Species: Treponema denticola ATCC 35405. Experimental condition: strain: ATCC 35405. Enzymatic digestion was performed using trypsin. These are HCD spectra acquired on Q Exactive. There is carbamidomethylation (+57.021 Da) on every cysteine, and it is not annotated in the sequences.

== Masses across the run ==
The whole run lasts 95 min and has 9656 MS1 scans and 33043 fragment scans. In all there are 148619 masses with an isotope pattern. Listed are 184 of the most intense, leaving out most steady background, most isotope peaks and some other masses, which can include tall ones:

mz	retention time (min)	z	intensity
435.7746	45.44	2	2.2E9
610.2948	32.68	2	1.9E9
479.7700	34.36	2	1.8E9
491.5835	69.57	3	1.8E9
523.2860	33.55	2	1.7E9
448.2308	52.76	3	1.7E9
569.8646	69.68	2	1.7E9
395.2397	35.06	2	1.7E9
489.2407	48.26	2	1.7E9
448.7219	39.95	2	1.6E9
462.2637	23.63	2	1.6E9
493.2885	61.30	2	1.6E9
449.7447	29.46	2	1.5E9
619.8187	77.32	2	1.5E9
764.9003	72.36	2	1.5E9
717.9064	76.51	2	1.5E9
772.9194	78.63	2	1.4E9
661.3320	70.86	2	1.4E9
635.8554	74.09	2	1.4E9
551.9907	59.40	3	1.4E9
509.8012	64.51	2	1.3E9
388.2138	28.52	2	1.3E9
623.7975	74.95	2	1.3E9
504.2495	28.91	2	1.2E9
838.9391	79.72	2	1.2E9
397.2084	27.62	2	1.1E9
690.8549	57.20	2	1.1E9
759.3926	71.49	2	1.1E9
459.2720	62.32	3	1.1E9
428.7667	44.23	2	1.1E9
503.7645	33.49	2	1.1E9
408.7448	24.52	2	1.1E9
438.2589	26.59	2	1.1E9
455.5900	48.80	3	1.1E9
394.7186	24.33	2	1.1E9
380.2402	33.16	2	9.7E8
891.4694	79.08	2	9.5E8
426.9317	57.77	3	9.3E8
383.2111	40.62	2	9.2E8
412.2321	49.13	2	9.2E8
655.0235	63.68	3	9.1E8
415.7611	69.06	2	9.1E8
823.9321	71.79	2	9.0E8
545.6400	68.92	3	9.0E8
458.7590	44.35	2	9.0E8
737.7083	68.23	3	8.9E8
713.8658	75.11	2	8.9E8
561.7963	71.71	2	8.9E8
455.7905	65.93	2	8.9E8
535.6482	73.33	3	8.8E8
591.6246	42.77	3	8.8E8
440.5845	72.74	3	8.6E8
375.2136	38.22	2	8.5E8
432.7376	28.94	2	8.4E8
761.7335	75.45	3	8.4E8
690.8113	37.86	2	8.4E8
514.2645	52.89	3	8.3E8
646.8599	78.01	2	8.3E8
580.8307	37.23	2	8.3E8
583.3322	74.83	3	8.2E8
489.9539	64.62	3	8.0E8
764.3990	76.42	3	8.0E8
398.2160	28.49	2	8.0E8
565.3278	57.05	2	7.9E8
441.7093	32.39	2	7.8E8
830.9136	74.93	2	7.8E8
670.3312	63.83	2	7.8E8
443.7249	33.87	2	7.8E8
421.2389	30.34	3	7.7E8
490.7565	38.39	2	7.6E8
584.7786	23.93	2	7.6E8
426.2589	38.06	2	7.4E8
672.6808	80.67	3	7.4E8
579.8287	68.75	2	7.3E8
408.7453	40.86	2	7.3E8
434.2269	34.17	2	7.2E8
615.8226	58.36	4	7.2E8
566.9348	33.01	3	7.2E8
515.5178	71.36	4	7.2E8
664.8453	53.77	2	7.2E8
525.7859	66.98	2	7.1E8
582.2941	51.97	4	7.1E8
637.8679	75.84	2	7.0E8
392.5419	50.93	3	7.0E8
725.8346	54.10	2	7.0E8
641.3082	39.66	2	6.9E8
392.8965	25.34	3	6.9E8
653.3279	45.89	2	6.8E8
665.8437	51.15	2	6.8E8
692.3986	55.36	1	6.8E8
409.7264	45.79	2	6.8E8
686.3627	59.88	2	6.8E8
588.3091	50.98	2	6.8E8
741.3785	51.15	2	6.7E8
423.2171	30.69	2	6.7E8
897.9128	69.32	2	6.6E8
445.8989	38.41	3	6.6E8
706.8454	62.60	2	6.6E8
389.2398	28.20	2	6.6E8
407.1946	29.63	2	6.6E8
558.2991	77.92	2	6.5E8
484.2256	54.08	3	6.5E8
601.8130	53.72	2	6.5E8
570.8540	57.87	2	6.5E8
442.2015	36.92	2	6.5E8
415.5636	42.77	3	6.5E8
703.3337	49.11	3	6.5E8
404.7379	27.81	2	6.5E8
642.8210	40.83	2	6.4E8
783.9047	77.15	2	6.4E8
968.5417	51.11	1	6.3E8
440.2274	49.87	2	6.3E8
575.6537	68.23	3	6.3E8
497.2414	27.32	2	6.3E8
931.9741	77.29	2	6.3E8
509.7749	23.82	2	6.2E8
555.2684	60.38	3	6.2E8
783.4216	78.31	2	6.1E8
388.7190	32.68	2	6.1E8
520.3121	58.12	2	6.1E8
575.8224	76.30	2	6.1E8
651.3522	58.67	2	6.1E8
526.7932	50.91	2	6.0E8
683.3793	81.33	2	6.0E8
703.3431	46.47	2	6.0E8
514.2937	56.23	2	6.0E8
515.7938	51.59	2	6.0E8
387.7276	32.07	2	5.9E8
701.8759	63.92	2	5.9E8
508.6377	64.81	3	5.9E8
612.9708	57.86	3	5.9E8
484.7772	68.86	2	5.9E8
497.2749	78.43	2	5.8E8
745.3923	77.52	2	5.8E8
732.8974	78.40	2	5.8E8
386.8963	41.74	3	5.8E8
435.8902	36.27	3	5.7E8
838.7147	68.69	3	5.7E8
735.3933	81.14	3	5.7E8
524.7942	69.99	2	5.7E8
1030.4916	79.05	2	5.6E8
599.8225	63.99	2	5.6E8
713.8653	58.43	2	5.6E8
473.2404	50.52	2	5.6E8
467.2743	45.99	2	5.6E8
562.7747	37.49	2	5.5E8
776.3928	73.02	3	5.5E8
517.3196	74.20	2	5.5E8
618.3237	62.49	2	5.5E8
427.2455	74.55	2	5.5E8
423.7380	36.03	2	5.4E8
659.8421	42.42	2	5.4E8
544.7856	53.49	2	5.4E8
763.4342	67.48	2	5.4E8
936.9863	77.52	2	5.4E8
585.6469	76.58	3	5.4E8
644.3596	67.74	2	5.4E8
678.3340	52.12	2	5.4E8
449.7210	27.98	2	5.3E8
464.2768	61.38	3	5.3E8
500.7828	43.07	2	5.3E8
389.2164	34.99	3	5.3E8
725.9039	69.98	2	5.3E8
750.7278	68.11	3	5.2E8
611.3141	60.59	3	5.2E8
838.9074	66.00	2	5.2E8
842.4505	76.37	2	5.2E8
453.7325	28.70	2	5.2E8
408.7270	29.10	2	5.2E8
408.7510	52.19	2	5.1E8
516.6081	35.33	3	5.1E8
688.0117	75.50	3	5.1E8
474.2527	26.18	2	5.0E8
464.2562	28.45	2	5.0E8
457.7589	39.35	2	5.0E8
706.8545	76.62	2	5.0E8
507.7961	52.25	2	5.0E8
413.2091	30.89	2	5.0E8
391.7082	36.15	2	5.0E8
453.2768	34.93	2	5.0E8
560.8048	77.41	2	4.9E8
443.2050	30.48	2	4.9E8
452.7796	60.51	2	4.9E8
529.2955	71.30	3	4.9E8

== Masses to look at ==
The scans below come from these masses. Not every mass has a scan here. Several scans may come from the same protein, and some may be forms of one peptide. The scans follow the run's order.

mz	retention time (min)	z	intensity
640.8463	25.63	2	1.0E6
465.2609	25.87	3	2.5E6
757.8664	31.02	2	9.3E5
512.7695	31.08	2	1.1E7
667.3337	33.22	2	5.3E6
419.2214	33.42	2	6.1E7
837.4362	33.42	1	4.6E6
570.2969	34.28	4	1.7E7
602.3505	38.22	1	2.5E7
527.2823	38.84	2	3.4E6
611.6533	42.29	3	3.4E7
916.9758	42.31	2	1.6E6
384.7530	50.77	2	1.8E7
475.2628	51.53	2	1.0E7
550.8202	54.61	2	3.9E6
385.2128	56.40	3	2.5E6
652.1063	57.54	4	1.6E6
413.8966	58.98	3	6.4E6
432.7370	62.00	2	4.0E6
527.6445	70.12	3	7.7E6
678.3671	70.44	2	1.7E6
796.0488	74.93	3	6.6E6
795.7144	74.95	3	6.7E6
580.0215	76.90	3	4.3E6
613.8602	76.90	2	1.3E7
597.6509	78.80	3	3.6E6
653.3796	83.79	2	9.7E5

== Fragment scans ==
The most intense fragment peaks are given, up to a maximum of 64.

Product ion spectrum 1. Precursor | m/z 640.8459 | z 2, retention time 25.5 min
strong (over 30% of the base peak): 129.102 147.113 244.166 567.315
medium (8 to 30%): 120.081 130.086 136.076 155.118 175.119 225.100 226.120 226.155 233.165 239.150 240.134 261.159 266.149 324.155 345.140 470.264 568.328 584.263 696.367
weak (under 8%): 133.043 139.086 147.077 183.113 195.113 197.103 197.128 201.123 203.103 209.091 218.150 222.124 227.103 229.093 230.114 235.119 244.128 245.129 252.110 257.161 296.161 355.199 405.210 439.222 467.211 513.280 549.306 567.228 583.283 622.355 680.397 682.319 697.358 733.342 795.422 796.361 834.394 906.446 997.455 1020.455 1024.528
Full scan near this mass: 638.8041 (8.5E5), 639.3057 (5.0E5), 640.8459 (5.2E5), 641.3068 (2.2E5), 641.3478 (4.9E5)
First choice: QKTQDIPPEPK
Confidence in the match: 99%
Also possible: none found
Source protein: Treponemal membrane protein, putative (TDE_2432, Q73JI6)
Peaks accounted for: y1-H2O at 129.102 | y1-NH3 at 130.086 | y1 at 147.113 | internal PP at 195.113 | internal PE-H2O at 209.091 | y2-H2O at 226.155 | internal PE at 227.103 | internal TQ at 230.114 | b2-H2O at 239.150 | b2-NH3 at 240.134 | y2 at 244.166 | b2 at 257.161 | internal PPE at 324.155 | internal TQD at 345.140 | y3-H2O at 355.199 | y4 at 470.264 | y5-H2O at 549.306 | y5 at 567.315 | b5-H2O at 583.283 | b5-NH3 at 584.263 | y6 at 680.397 | b6-H2O at 696.367 | b6-NH3 at 697.358 | y7 at 795.422 | y9 at 1024.528

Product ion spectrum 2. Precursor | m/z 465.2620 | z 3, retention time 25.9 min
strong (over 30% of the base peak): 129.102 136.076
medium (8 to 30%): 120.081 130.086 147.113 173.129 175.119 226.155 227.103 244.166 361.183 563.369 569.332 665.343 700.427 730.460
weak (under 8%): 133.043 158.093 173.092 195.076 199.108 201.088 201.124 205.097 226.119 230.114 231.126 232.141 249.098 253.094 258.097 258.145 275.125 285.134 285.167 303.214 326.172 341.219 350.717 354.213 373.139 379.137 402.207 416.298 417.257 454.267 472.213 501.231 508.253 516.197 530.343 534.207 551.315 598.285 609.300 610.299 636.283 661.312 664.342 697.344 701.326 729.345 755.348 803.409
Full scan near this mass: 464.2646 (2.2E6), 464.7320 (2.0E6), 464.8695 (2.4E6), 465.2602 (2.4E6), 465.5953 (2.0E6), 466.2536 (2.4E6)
First choice: PKQEDVKPEVPK
Confidence in the match: 99%
Also possible: none found
Source protein: Treponemal membrane protein, putative (TDE_2432, Q73JI6)
Peaks accounted for: y1-H2O at 129.102 | y1-NH3 at 130.086 | y1 at 147.113 | b2 at 226.155 | y2 at 244.166 | y5²⁺ at 285.167 | internal PEV at 326.172 | b3 at 354.213 | internal QED at 373.139 | y4-H2O at 454.267 | internal KQED at 501.231 | y5-H2O at 551.315 | y5 at 569.332 | b5 at 598.285 | b6 at 697.344

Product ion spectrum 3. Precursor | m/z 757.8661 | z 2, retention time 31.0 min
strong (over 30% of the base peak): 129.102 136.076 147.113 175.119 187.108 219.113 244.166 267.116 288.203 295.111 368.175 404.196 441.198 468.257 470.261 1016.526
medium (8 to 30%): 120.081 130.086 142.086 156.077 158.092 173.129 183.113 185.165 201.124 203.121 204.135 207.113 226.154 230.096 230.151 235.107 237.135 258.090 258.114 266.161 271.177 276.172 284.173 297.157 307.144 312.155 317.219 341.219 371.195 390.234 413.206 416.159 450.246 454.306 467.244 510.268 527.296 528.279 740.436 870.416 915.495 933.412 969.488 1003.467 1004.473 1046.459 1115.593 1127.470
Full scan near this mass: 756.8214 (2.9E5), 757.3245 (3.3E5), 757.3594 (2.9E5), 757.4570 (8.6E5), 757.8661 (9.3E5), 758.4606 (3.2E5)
First choice: unidentified

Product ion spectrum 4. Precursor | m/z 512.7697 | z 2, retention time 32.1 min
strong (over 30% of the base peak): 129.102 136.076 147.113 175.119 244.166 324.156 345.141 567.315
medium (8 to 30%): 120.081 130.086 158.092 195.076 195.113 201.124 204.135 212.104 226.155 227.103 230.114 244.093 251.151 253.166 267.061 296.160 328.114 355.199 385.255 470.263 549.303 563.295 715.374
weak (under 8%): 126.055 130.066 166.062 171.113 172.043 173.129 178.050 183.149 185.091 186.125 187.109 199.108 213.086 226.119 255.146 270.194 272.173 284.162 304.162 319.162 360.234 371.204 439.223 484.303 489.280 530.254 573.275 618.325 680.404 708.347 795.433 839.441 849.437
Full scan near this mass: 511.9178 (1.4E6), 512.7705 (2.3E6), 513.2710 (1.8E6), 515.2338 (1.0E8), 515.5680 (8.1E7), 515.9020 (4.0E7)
Compared with scan 1, this peptide measures about 256.15 Da lighter. Recurring here: that scan's y1, y2, y4, y5, y6 and y7.
First choice: TQDIPPEPK
Confidence in the match: 99%
Also possible: none found
Source protein: Treponemal membrane protein, putative (TDE_2432, Q73JI6)
Peaks accounted for: y1-H2O at 129.102 | y1-NH3 at 130.086 | y1 at 147.113 | b2-H2O at 212.104 | b2-NH3 at 213.086 | y2-H2O at 226.155 | b2 at 230.114 | y2 at 244.166 | y5²⁺ at 284.162 | internal PPE at 324.156 | b3-NH3 at 328.114 | b3 at 345.141 | y3-H2O at 355.199 | y4 at 470.263 | y5-H2O at 549.303 | y5 at 567.315 | y6 at 680.404 | y7 at 795.433

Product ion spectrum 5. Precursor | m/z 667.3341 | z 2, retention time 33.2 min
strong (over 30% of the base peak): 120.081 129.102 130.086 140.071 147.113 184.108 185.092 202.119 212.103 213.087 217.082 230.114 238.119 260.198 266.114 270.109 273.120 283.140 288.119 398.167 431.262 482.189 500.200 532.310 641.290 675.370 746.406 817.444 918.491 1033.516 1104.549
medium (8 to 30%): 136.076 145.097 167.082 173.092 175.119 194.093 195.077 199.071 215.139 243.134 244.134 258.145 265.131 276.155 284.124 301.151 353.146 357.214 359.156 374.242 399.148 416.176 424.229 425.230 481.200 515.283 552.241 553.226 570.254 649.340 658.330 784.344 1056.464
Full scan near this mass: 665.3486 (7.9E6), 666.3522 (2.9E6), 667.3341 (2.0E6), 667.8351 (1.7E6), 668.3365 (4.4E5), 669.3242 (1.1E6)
First choice: QTADTAAE(+14.02)TGNLK
Confidence in the match: 90%
Also possible: none found
Source protein: Treponemal membrane protein, putative (TDE_2432, Q73JI6)
Peaks accounted for: y1-H2O at 129.102 | y1-NH3 at 130.086 | internal TA-CO at 145.097 | y1 at 147.113 | internal TA at 173.092 | internal DT-H2O at 199.071 | a2 at 202.119 | b2-H2O at 212.103 | b2-NH3 at 213.087 | internal DT at 217.082 | b2 at 230.114 | y2 at 260.198 | internal TAD-H2O at 270.109 | internal TGN at 273.120 | b3-H2O at 283.140 | b3-NH3 at 284.124 | internal TAD at 288.119 | b3 at 301.151 | y3-NH3 at 357.214 | internal ADTA at 359.156 | y3 at 374.242 | b4-H2O at 398.167 | b4-NH3 at 399.148 | b4 at 416.176 | y4 at 431.262 | b5-NH3 at 500.200 | y5-NH3 at 515.283 | y5 at 532.310 | b6-H2O at 570.254 | b7-H2O at 641.290 | prec-H2O²⁺ at 658.330 | y6 at 675.370 | y7 at 746.406 | b8-H2O at 784.344 | y8 at 817.444 | y9 at 918.491 | y10 at 1033.516 | b11-H2O at 1056.464 | y11 at 1104.549

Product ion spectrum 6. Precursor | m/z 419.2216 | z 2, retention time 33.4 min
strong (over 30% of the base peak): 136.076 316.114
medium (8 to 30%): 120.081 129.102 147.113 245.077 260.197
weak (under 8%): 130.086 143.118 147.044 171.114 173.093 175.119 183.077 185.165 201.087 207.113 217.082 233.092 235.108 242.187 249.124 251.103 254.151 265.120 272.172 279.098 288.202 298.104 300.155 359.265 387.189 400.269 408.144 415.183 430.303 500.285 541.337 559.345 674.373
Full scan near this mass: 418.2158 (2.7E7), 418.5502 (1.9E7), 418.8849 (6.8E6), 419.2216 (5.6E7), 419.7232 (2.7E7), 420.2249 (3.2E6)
First choice: YDEAVIK
Confidence in the match: 99%
Also possible: none found
Source protein: Treponemal membrane protein, putative (TDE_2432, Q73JI6)
Peaks accounted for: y1-H2O at 129.102 | y1-NH3 at 130.086 | Y immonium at 136.076 | internal AV-CO at 143.118 | y1 at 147.113 | internal AV at 171.114 | internal EA-CO at 173.093 | internal EA-H2O at 183.077 | internal EA at 201.087 | internal DE-CO at 217.082 | y2-H2O at 242.187 | internal DE at 245.077 | a2 at 251.103 | y2 at 260.197 | b2 at 279.098 | internal DEA-H2O at 298.104 | internal EAV at 300.155 | internal DEA at 316.114 | y3 at 359.265 | b3 at 408.144 | internal DEAV at 415.183 | y4 at 430.303 | y5-H2O at 541.337 | y5 at 559.345 | y6 at 674.373

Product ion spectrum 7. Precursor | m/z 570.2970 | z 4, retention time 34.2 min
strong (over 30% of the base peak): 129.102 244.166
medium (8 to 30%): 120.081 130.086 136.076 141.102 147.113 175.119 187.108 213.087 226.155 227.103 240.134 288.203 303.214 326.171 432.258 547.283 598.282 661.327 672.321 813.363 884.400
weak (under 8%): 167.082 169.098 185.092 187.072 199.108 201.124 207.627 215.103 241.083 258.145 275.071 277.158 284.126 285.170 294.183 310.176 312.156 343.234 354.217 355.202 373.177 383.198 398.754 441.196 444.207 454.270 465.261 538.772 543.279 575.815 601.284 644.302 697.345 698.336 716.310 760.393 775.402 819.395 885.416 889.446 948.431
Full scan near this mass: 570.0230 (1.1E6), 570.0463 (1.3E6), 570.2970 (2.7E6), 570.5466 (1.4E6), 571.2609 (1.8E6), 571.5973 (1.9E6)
First choice: APDVEKEDPKQEDVKPEVPK as its M+1 isotope
Confidence in the match: 90%
Also possible: none found
Source protein: Treponemal membrane protein, putative (TDE_2432, Q73JI6)
Peaks accounted for: y1-H2O at 129.102 | y1-NH3 at 130.086 | a2 at 141.102 | y1 at 147.113 | b2 at 169.098 | y2-H2O at 226.155 | y2 at 244.166 | b3 at 284.126 | y5²⁺ at 285.170 | b6-NH3²⁺ at 312.156 | internal PEV at 326.171 | y3 at 343.234 | internal PKQ at 354.217 | b4 at 383.198 | y7²⁺ at 398.754 | internal PDVE at 441.196 | y4-H2O at 454.270 | y12³⁺ at 465.261 | y10-H2O²⁺ at 575.815 | internal PKQED at 598.282 | internal PDVEKE at 698.336 | b8 at 884.400

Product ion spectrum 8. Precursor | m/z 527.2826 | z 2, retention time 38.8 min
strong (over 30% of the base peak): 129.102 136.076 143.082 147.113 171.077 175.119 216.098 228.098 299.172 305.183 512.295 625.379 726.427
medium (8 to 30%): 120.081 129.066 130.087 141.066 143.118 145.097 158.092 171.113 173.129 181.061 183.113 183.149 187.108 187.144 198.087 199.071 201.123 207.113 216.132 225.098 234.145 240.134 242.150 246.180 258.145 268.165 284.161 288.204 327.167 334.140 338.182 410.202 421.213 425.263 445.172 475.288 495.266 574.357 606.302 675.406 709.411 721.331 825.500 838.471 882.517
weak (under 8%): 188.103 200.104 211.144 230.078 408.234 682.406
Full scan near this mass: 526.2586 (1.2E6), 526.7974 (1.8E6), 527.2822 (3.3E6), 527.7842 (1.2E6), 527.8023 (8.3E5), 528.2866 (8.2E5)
First choice: TNYTVGIASK
Confidence in the match: 99%
Also possible: none found
Source protein: FemAB family protein (TDE_1739, Q73LX3)
Peaks accounted for: y1-H2O at 129.102 | y1-NH3 at 130.087 | Y immonium at 136.076 | y1 at 147.113 | a2 at 188.103 | b2-H2O at 198.087 | b2-NH3 at 199.071 | b2 at 216.098 | y2-H2O at 216.132 | y2 at 234.145 | internal TVG-H2O at 240.134 | internal GIA at 242.150 | internal TVG at 258.145 | y3 at 305.183 | y5 at 475.288 | y6 at 574.357 | y7 at 675.406 | y8 at 838.471

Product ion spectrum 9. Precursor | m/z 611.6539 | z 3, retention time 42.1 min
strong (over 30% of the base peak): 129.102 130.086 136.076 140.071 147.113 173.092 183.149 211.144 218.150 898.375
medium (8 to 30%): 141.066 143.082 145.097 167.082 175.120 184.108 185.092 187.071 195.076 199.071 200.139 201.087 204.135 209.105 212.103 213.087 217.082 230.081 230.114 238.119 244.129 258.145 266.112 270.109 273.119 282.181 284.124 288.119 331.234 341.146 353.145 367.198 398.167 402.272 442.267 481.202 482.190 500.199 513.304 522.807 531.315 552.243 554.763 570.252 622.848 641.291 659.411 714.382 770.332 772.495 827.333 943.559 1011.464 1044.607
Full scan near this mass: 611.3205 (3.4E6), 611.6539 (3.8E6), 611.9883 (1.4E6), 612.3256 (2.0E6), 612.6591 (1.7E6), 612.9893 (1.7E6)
First choice: QTADTAAETGNLKEAIAK as its M+1 isotope
Confidence in the match: 99%
Also possible: none found
Source protein: Treponemal membrane protein, putative (TDE_2432, Q73JI6)
Peaks accounted for: y1-H2O at 129.102 | y1-NH3 at 130.086 | y1 at 147.113 | y2-H2O at 200.139 | b2-H2O at 212.103 | b2-NH3 at 213.087 | y2 at 218.150 | b2 at 230.114 | internal TAA at 244.129 | internal TAD-H2O at 270.109 | internal TGN at 273.119 | b3-NH3 at 284.124 | internal TAD at 288.119 | y3 at 331.234 | b4-H2O at 398.167 | y4 at 402.272 | internal LKEA at 442.267 | b5-NH3 at 500.199 | y5-H2O at 513.304 | y10²⁺ at 522.807 | y5 at 531.315 | b6-H2O at 570.252 | y12²⁺ at 622.848 | b7-H2O at 641.291 | y6 at 659.411 | b8-H2O at 770.332 | y7 at 772.495 | y9 at 943.559 | y10 at 1044.607

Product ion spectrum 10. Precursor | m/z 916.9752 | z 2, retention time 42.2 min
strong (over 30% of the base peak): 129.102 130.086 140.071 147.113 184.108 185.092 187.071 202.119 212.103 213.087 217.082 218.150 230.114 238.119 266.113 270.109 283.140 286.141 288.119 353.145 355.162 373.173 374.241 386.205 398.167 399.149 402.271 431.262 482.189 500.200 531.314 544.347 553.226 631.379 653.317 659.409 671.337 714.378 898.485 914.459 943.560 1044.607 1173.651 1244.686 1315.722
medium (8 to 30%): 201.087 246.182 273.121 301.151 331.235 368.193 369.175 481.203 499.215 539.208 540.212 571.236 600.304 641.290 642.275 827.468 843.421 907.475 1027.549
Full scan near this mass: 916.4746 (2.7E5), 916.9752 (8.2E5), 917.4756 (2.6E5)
First choice: QTADTAAETGNLKEAIAK as its M+1 isotope
Confidence in the match: 99%
Also possible: none found
Source protein: Treponemal membrane protein, putative (TDE_2432, Q73JI6)
Peaks accounted for: y1-H2O at 129.102 | y1-NH3 at 130.086 | y1 at 147.113 | internal AD at 187.071 | internal AE at 201.087 | a2 at 202.119 | b2-H2O at 212.103 | b2-NH3 at 213.087 | internal DT at 217.082 | y2 at 218.150 | b2 at 230.114 | internal TAD-H2O at 270.109 | internal TGN at 273.121 | b3-H2O at 283.140 | internal TAD at 288.119 | b3 at 301.151 | y3 at 331.235 | internal TAAE at 373.173 | internal TGNL at 386.205 | b4-H2O at 398.167 | b4-NH3 at 399.149 | y4 at 402.271 | b5-H2O at 499.215 | b5-NH3 at 500.200 | y5 at 531.314 | b6-NH3 at 571.236 | b7-H2O at 641.290 | b7-NH3 at 642.275 | y6 at 659.409 | b17²⁺ at 843.421 | prec-H2O²⁺ at 907.475 | y9 at 943.560 | y10 at 1044.607 | y11 at 1173.651 | y12 at 1244.686 | y13 at 1315.722

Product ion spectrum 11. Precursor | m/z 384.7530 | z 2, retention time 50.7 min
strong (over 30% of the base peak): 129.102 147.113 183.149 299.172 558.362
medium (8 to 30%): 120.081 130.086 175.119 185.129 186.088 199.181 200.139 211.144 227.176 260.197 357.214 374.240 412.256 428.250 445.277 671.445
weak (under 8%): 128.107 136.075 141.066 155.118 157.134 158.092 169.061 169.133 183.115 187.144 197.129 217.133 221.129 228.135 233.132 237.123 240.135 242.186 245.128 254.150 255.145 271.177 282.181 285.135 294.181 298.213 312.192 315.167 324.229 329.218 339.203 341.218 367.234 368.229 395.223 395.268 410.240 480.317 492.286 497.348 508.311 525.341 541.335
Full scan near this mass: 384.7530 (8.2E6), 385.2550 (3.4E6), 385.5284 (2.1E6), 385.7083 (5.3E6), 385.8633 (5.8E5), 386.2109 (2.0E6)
First choice: PLLANLK
Confidence in the match: 99%
Also possible: none found
Source protein: Treponemal membrane protein, putative (TDE_2432, Q73JI6)
Peaks accounted for: y1-H2O at 129.102 | y1-NH3 at 130.086 | y1 at 147.113 | internal LA-CO at 157.134 | internal AN-CO at 158.092 | a2 at 183.149 | internal LA at 185.129 | internal AN at 186.088 | internal LL-CO at 199.181 | internal NL-CO at 200.139 | b2 at 211.144 | internal LL at 227.176 | internal NL at 228.135 | y2-H2O at 242.186 | y2 at 260.197 | internal LLA at 298.213 | internal LAN at 299.172 | b3 at 324.229 | y3-NH3 at 357.214 | y3 at 374.240 | b4 at 395.268 | internal LLAN at 412.256 | y4-NH3 at 428.250 | y4 at 445.277 | b5-NH3 at 492.286 | y5-NH3 at 541.335 | y5 at 558.362 | y6 at 671.445

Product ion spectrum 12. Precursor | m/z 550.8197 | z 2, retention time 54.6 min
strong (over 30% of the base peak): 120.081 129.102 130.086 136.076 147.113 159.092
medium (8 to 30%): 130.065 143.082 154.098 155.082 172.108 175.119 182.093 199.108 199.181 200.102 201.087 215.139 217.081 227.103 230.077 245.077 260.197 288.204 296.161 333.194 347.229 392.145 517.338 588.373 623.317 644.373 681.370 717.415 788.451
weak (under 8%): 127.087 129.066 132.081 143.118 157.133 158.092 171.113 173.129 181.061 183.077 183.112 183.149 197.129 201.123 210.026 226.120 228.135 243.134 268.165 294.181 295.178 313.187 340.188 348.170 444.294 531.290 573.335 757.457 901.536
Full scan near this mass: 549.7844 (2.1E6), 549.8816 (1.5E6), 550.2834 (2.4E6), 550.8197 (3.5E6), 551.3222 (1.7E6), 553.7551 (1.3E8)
First choice: QALAEAGLSLK
Confidence in the match: 99%
Also possible: none found
Source protein: tRNA N6-adenosine threonylcarbamoyltransferase (tsaD, Q73JV7)
Peaks accounted for: y1-H2O at 129.102 | y1-NH3 at 130.086 | y1 at 147.113 | a2 at 172.108 | b2-H2O at 182.093 | b2-NH3 at 183.077 | b2 at 200.102 | y2 at 260.197 | b3-H2O at 295.178 | b3-NH3 at 296.161 | b3 at 313.187 | y3 at 347.229 | y5 at 517.338 | y6 at 588.373 | b7-H2O at 623.317 | y7 at 717.415 | y8 at 788.451 | y9 at 901.536
Probable co-eluting peptide: AASDIAEGLVR, 2+, precursor 551.30. Ions: b2 at 143.082 | y1 at 175.119 | y4 at 444.294 | y5 at 573.335 | y6 at 644.373 | y7 at 757.457

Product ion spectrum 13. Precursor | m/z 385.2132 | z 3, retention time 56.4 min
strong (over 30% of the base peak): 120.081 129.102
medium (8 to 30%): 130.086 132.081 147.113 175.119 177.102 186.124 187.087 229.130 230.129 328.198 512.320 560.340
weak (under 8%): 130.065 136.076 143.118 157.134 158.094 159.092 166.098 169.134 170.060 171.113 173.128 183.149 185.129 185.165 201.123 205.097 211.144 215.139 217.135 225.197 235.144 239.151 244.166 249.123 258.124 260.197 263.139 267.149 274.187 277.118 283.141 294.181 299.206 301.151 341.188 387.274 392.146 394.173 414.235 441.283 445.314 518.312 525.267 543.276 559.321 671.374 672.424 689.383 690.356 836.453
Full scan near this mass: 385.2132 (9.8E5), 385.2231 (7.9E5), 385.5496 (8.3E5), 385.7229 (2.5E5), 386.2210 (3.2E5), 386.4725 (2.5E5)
First choice: IGFFEDGKLK
Confidence in the match: 99%
Also possible: none found
Source protein: FemAB family protein (TDE_1739, Q73LX3)
Peaks accounted for: F immonium at 120.081 | y1-H2O at 129.102 | y1-NH3 at 130.086 | a2 at 143.118 | y1 at 147.113 | b2 at 171.113 | y2 at 260.197 | internal GKL at 299.206 | internal DGK at 301.151 | internal FED at 392.146 | internal DGKL at 414.235 | y4 at 445.314 | y5 at 560.340 | y6-H2O at 671.374 | y6 at 689.383 | y7 at 836.453

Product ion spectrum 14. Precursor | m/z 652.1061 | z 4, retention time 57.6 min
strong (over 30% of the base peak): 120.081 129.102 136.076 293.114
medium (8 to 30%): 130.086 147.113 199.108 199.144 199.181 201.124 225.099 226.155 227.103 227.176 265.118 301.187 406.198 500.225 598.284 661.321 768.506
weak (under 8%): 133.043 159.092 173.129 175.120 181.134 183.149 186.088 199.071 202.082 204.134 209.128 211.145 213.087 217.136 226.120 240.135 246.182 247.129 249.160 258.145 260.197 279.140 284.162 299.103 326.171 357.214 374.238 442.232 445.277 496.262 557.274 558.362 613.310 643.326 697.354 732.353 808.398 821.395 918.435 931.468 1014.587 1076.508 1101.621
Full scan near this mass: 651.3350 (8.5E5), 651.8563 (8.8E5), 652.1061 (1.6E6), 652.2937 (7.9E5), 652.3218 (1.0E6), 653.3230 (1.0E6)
First choice: EDPKQEDVKPEVPKTDPLLANLK as its M+2 isotope
Confidence in the match: 90%
Also possible: none found
Source protein: Treponemal membrane protein, putative (TDE_2432, Q73JI6)
Peaks accounted for: y1-H2O at 129.102 | y1-NH3 at 130.086 | y1 at 147.113 | b4-NH3²⁺ at 227.103 | y2 at 260.197 | y3-NH3 at 357.214 | y3 at 374.238 | y4 at 445.277 | y5 at 558.362 | b5 at 598.284 | y7 at 768.506

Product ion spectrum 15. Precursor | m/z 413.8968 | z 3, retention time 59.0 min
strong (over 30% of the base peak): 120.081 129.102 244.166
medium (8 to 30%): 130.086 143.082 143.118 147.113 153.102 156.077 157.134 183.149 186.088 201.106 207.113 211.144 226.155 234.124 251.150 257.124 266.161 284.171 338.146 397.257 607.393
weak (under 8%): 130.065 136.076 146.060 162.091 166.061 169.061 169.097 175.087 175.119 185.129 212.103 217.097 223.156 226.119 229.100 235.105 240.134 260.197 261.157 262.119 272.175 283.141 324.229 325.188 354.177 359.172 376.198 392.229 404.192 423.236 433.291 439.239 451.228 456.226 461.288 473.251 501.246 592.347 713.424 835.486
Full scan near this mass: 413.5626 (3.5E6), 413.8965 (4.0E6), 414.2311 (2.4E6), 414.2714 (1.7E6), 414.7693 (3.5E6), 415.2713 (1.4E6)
First choice: AANFPMPIIHK as its M+1 isotope
Confidence in the match: 99%
Also possible: none found
Source protein: tRNA N6-adenosine threonylcarbamoyltransferase (tsaD, Q73JV7)
Peaks accounted for: F immonium at 120.081 | y1-H2O at 129.102 | y1-NH3 at 130.086 | b2 at 143.082 | y1 at 147.113 | b3 at 257.124 | y2-H2O at 266.161 | y2 at 284.171 | internal PII at 324.229 | internal NFP at 359.172 | a4 at 376.198 | y3 at 397.257 | b4 at 404.192 | internal PMPI at 439.239 | internal PIIH at 461.288 | a5 at 473.251 | b5 at 501.246 | y5 at 607.393 | y7 at 835.486

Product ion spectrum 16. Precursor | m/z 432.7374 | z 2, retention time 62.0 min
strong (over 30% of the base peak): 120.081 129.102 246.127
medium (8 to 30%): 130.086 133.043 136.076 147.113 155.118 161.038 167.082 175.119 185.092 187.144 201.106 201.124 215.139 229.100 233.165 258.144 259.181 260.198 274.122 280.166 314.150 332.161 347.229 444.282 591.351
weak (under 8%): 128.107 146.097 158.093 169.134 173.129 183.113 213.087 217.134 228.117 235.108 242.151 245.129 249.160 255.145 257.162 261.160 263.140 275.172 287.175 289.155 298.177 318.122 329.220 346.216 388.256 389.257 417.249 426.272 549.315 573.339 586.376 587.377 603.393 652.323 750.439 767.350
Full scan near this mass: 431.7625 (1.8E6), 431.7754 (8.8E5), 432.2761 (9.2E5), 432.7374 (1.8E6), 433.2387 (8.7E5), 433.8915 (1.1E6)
First choice: CIFPSLK
Confidence in the match: 99%
Also possible: none found
Source protein: tRNA N6-adenosine threonylcarbamoyltransferase (tsaD, Q73JV7)
Peaks accounted for: F immonium at 120.081 | y1-H2O at 129.102 | y1-NH3 at 130.086 | a1 at 133.043 | y1 at 147.113 | internal PS-H2O at 167.082 | internal SL-CO at 173.129 | internal SL-H2O at 183.113 | internal PS at 185.092 | internal SL at 201.124 | internal FP-CO at 217.134 | internal IF-CO at 233.165 | internal FP at 245.129 | a2 at 246.127 | y2 at 260.198 | internal IF at 261.160 | b2 at 274.122 | internal PSL-H2O at 280.166 | y5-H2O²⁺ at 287.175 | internal PSL at 298.177 | internal FPS-H2O at 314.150 | y3-H2O at 329.220 | internal FPS at 332.161 | y3 at 347.229 | y4-H2O at 426.272 | y4 at 444.282 | y5-H2O at 573.339 | y5 at 591.351

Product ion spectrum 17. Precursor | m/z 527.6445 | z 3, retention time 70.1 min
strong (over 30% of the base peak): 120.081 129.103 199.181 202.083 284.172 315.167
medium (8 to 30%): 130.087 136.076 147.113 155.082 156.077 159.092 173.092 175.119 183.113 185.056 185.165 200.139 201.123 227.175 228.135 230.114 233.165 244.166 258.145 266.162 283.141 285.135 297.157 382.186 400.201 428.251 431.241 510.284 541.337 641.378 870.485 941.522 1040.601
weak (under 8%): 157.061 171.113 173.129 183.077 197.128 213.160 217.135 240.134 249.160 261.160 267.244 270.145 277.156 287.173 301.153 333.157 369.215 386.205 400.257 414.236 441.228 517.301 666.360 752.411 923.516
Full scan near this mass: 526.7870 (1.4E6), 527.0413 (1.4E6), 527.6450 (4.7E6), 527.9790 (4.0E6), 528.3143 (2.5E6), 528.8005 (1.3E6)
First choice: ILSNIVATQIPFHK
Confidence in the match: 99%
Also possible: none found
Source protein: tRNA N6-adenosine threonylcarbamoyltransferase (tsaD, Q73JV7)
Peaks accounted for: F immonium at 120.081 | y1-H2O at 129.103 | y1-NH3 at 130.087 | y1 at 147.113 | a2 at 199.181 | b2 at 227.175 | y2-H2O at 266.162 | internal ATQ-H2O at 283.141 | y2 at 284.172 | internal LSN-H2O at 297.157 | internal ATQ at 301.153 | internal LSN at 315.167 | internal PFH at 382.186 | a4 at 400.257 | internal SNIV at 414.236 | b4 at 428.251 | y3 at 431.241 | y4-H2O at 510.284 | b5 at 541.337 | y5 at 641.378 | y6-NH3 at 752.411 | y7 at 870.485 | b9-NH3 at 923.516 | y8 at 941.522

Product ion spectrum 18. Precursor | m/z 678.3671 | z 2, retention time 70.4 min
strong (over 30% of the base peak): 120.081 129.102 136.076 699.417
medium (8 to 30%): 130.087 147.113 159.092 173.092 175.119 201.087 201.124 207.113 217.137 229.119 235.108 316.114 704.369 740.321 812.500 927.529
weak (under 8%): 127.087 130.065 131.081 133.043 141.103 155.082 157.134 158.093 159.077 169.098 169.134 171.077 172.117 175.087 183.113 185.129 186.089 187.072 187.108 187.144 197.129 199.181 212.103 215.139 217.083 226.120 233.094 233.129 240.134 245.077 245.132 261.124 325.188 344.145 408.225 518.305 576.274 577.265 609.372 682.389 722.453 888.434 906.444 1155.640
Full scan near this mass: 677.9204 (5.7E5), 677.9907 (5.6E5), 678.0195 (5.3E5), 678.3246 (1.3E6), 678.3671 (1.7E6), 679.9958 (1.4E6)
First choice: AEDIDIPNLTVR
Confidence in the match: 80%
Also possible: none found
Source protein: RNB-like family protein (TDE_1371, Q73MY5), if the peptide is right
Peaks accounted for: y1-NH3 at 158.093 | a2 at 173.092 | y1 at 175.119 | b2 at 201.087 | b3 at 316.114 | internal IPN at 325.188 | internal DID at 344.145 | y6-NH3 at 682.389 | y6 at 699.417 | y7 at 812.500 | y8 at 927.529 | y10 at 1155.640

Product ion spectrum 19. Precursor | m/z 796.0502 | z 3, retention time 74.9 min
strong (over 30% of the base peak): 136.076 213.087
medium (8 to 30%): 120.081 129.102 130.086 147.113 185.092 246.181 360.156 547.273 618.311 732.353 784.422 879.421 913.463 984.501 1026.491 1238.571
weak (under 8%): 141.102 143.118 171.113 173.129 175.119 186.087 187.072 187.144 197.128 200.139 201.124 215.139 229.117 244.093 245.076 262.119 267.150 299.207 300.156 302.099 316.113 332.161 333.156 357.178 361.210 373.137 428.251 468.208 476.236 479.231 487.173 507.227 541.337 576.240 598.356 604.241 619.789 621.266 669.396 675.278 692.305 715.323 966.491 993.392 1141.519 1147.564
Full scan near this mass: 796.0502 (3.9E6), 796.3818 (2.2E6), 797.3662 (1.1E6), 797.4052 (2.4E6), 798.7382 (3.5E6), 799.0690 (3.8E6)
First choice: KAVELGADEAYPDFFNAADDVK as its M+1 isotope
Confidence in the match: 99%
Also possible: none found
Source protein: Treponemal membrane protein, putative (TDE_2432, Q73JI6)
Peaks accounted for: F immonium at 120.081 | y1-H2O at 129.102 | y1-NH3 at 130.086 | Y immonium at 136.076 | b3-H2O²⁺ at 141.102 | internal AV-CO at 143.118 | y1 at 147.113 | internal AV at 171.113 | internal PD-CO at 185.092 | internal NA at 186.087 | internal AD at 187.072 | b2 at 200.139 | internal VE-CO at 201.124 | internal PD at 213.087 | internal VE at 229.117 | internal GAD at 244.093 | internal DE at 245.076 | y2 at 246.181 | internal FN at 262.119 | b3 at 299.207 | internal AVE at 300.156 | internal ADD at 302.099 | internal ADE at 316.113 | internal AYP at 332.161 | internal FNA at 333.156 | internal LGAD at 357.178 | internal PDF at 360.156 | y3 at 361.210 | internal GADE at 373.137 | b4 at 428.251 | y4 at 476.236 | internal PDFF at 507.227 | b5 at 541.337 | y5 at 547.273 | b6 at 598.356 | y6 at 618.311 | y11²⁺ at 619.789 | internal PDFFN at 621.266 | b7 at 669.396 | internal PDFFNA at 692.305 | y7-NH3 at 715.323 | y7 at 732.353 | b8 at 784.422 | y8 at 879.421 | b9 at 913.463 | b10-H2O at 966.491 | b10 at 984.501 | y9 at 1026.491 | y10 at 1141.519 | b11 at 1147.564 | y11 at 1238.571

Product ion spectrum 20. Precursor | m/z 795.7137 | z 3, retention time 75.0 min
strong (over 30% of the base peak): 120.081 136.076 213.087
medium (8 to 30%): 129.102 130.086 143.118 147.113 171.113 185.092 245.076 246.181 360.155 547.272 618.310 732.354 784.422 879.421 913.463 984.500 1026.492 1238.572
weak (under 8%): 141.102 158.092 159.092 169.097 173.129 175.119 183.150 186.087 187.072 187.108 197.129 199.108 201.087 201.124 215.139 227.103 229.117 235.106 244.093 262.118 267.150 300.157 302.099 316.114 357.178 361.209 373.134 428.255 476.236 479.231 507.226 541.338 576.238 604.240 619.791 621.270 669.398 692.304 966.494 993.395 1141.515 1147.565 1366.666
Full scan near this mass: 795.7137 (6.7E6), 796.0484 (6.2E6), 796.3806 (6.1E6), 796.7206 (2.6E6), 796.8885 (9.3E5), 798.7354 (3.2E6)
First choice: KAVELGADEAYPDFFNAADDVK
Confidence in the match: 99%
Also possible: none found
Source protein: Treponemal membrane protein, putative (TDE_2432, Q73JI6)
Peaks accounted for: F immonium at 120.081 | y1-H2O at 129.102 | y1-NH3 at 130.086 | Y immonium at 136.076 | b3-H2O²⁺ at 141.102 | internal AV-CO at 143.118 | y1 at 147.113 | internal NA-CO at 158.092 | internal AV at 171.113 | internal PD-CO at 185.092 | internal NA at 186.087 | internal AD at 187.072 | internal EA at 201.087 | internal VE-CO at 201.124 | internal PD at 213.087 | internal VE at 229.117 | internal AY at 235.106 | internal GAD at 244.093 | internal DE at 245.076 | y2 at 246.181 | internal FN at 262.118 | internal AVE at 300.157 | internal ADD at 302.099 | internal ADE at 316.114 | internal LGAD at 357.178 | internal PDF at 360.155 | y3 at 361.209 | internal GADE at 373.134 | b4 at 428.255 | y4 at 476.236 | internal PDFF at 507.226 | b5 at 541.338 | y5 at 547.272 | y6 at 618.310 | y11²⁺ at 619.791 | internal PDFFN at 621.270 | b7 at 669.398 | internal PDFFNA at 692.304 | y7 at 732.354 | b8 at 784.422 | y8 at 879.421 | b9 at 913.463 | b10-H2O at 966.494 | b10 at 984.500 | y9 at 1026.492 | y10 at 1141.515 | b11 at 1147.565 | y11 at 1238.572

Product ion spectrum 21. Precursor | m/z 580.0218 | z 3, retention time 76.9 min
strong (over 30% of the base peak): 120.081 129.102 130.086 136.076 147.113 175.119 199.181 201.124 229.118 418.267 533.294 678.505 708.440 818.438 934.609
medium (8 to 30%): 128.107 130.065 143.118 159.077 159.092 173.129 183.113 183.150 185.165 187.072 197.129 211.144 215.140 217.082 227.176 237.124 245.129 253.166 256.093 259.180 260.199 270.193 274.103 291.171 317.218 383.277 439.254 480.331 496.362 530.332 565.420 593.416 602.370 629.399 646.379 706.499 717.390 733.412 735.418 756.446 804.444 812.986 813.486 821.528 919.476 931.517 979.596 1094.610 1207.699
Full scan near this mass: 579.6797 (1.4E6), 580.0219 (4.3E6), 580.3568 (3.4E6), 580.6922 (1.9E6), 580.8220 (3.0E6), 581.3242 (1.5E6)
First choice: ILLRPLLDASIDTGLK
Confidence in the match: 99%
Also possible: none found
Source protein: tRNA N6-adenosine threonylcarbamoyltransferase (tsaD, Q73JV7)
Peaks accounted for: y1-H2O at 129.102 | y1-NH3 at 130.086 | y1 at 147.113 | a2 at 199.181 | y4-NH3²⁺ at 201.124 | b2 at 227.176 | internal DAS-H2O at 256.093 | y2 at 260.199 | internal DAS at 274.103 | y3 at 317.218 | internal LLR at 383.277 | y4 at 418.267 | internal PLLD at 439.254 | internal LLRP at 480.331 | b4 at 496.362 | y5 at 533.294 | a5 at 565.420 | b5 at 593.416 | y6 at 646.379 | a6 at 678.505 | b6 at 706.499 | y7 at 733.412 | y14²⁺ at 756.446 | y8 at 804.444 | y15²⁺ at 812.986 | y15²⁺ M+1 at 813.486 | y9 at 919.476 | b8 at 934.609

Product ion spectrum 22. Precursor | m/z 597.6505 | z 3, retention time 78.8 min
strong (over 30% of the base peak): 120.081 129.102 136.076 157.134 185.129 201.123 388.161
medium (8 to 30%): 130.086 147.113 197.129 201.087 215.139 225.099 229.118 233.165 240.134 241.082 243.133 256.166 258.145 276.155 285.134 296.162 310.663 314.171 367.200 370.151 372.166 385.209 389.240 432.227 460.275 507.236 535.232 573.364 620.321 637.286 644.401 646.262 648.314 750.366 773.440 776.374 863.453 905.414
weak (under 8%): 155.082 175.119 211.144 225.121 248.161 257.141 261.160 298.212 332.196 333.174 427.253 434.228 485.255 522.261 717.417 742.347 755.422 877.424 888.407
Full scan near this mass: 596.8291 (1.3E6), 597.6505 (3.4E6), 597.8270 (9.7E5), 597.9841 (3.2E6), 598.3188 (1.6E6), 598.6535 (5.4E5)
First choice: YSHFLQEIEALALEK
Confidence in the match: 99%
Also possible: none found
Source protein: RNB-like family protein (TDE_1371, Q73MY5)
Peaks accounted for: F immonium at 120.081 | y1-H2O at 129.102 | y1-NH3 at 130.086 | Y immonium at 136.076 | y1 at 147.113 | internal AL-CO at 157.134 | internal AL at 185.129 | internal EA at 201.087 | internal EI-CO at 215.139 | internal SH at 225.099 | internal EI-H2O at 225.121 | internal FL-CO at 233.165 | internal EI at 243.133 | internal ALA at 256.166 | internal HF-CO at 257.141 | y2-H2O at 258.145 | internal FL at 261.160 | y2 at 276.155 | internal HF at 285.134 | internal IEA-H2O at 296.162 | internal LAL at 298.212 | internal IEA at 314.171 | b3-H2O at 370.151 | internal SHF at 372.166 | internal EALA at 385.209 | b3 at 388.161 | y3 at 389.240 | internal IEAL at 427.253 | y4 at 460.275 | a4 at 507.236 | b4 at 535.232 | y5 at 573.364 | a5 at 620.321 | y6 at 644.401 | b5 at 648.314 | y7-H2O at 755.422 | y7 at 773.440 | b6 at 776.374 | a7 at 877.424 | b7 at 905.414

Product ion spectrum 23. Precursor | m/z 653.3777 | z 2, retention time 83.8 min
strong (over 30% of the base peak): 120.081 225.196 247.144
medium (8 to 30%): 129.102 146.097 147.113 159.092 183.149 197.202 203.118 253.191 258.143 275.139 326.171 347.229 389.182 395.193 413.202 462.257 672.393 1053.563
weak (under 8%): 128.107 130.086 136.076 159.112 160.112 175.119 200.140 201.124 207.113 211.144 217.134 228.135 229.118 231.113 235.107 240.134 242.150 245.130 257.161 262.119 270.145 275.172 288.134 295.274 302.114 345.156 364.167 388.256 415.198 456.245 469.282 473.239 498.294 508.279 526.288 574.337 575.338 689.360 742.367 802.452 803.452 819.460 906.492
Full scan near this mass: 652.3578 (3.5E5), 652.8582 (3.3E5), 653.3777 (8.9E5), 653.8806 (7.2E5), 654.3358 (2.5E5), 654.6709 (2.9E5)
First choice: no peptide assigned

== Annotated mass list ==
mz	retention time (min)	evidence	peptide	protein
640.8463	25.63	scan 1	QKTQDIPPEPK	Treponemal membrane protein, putative (Q73JI6)
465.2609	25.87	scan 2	PKQEDVKPEVPK	Treponemal membrane protein, putative (Q73JI6)
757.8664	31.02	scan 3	unknown	-
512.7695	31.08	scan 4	TQDIPPEPK	Treponemal membrane protein, putative (Q73JI6)
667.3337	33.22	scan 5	QTADTAAE(+14.02)TGNLK	Treponemal membrane protein, putative (Q73JI6)
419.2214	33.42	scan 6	YDEAVIK	Treponemal membrane protein, putative (Q73JI6)
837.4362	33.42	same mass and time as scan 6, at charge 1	YDEAVIK	Treponemal membrane protein, putative (Q73JI6)
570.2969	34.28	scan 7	APDVEKEDPKQEDVKPEVPK as its M+1 isotope	Treponemal membrane protein, putative (Q73JI6)
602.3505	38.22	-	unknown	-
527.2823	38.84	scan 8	TNYTVGIASK	FemAB family protein (Q73LX3)
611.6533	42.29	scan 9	QTADTAAETGNLKEAIAK as its M+1 isotope	Treponemal membrane protein, putative (Q73JI6)
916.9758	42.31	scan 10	QTADTAAETGNLKEAIAK as its M+1 isotope	Treponemal membrane protein, putative (Q73JI6)
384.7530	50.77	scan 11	PLLANLK	Treponemal membrane protein, putative (Q73JI6)
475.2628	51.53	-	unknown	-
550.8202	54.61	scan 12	QALAEAGLSLK	tsaD
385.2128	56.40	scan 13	IGFFEDGKLK	FemAB family protein (Q73LX3)
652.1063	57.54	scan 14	EDPKQEDVKPEVPKTDPLLANLK as its M+2 isotope	Treponemal membrane protein, putative (Q73JI6)
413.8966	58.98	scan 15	AANFPMPIIHK as its M+1 isotope	tsaD
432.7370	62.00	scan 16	CIFPSLK	tsaD
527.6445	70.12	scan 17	ILSNIVATQIPFHK	tsaD
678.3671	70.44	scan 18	AEDIDIPNLTVR (uncertain)	RNB-like family protein (Q73MY5), if the peptide is right
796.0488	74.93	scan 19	KAVELGADEAYPDFFNAADDVK as its M+1 isotope	Treponemal membrane protein, putative (Q73JI6)
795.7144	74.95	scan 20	KAVELGADEAYPDFFNAADDVK	Treponemal membrane protein, putative (Q73JI6)
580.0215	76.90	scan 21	ILLRPLLDASIDTGLK	tsaD
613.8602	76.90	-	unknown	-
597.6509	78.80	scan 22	YSHFLQEIEALALEK	RNB-like family protein (Q73MY5)
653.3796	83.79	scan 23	unknown	-

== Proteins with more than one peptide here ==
- Scans 1, 2, 4, 5, 6, 7, 9, 10, 11, 14, 19 and 20: 10 peptides of Treponemal membrane protein, putative (TDE_2432, Q73JI6). These scans cover residues 26-36, 42-70 and 85-131 of its 356 residues.
- Scans 8 and 13: 2 peptides of FemAB family protein (TDE_1739, Q73LX3). These scans cover residues 42-51 and 64-73 of its 354 residues.
- Scans 12, 15, 16, 17 and 21: 5 peptides of tRNA N6-adenosine threonylcarbamoyltransferase (tsaD, Q73JV7). These scans cover residues 24-37, 61-71, 193-203, 249-264 and 290-296 of its 338 residues.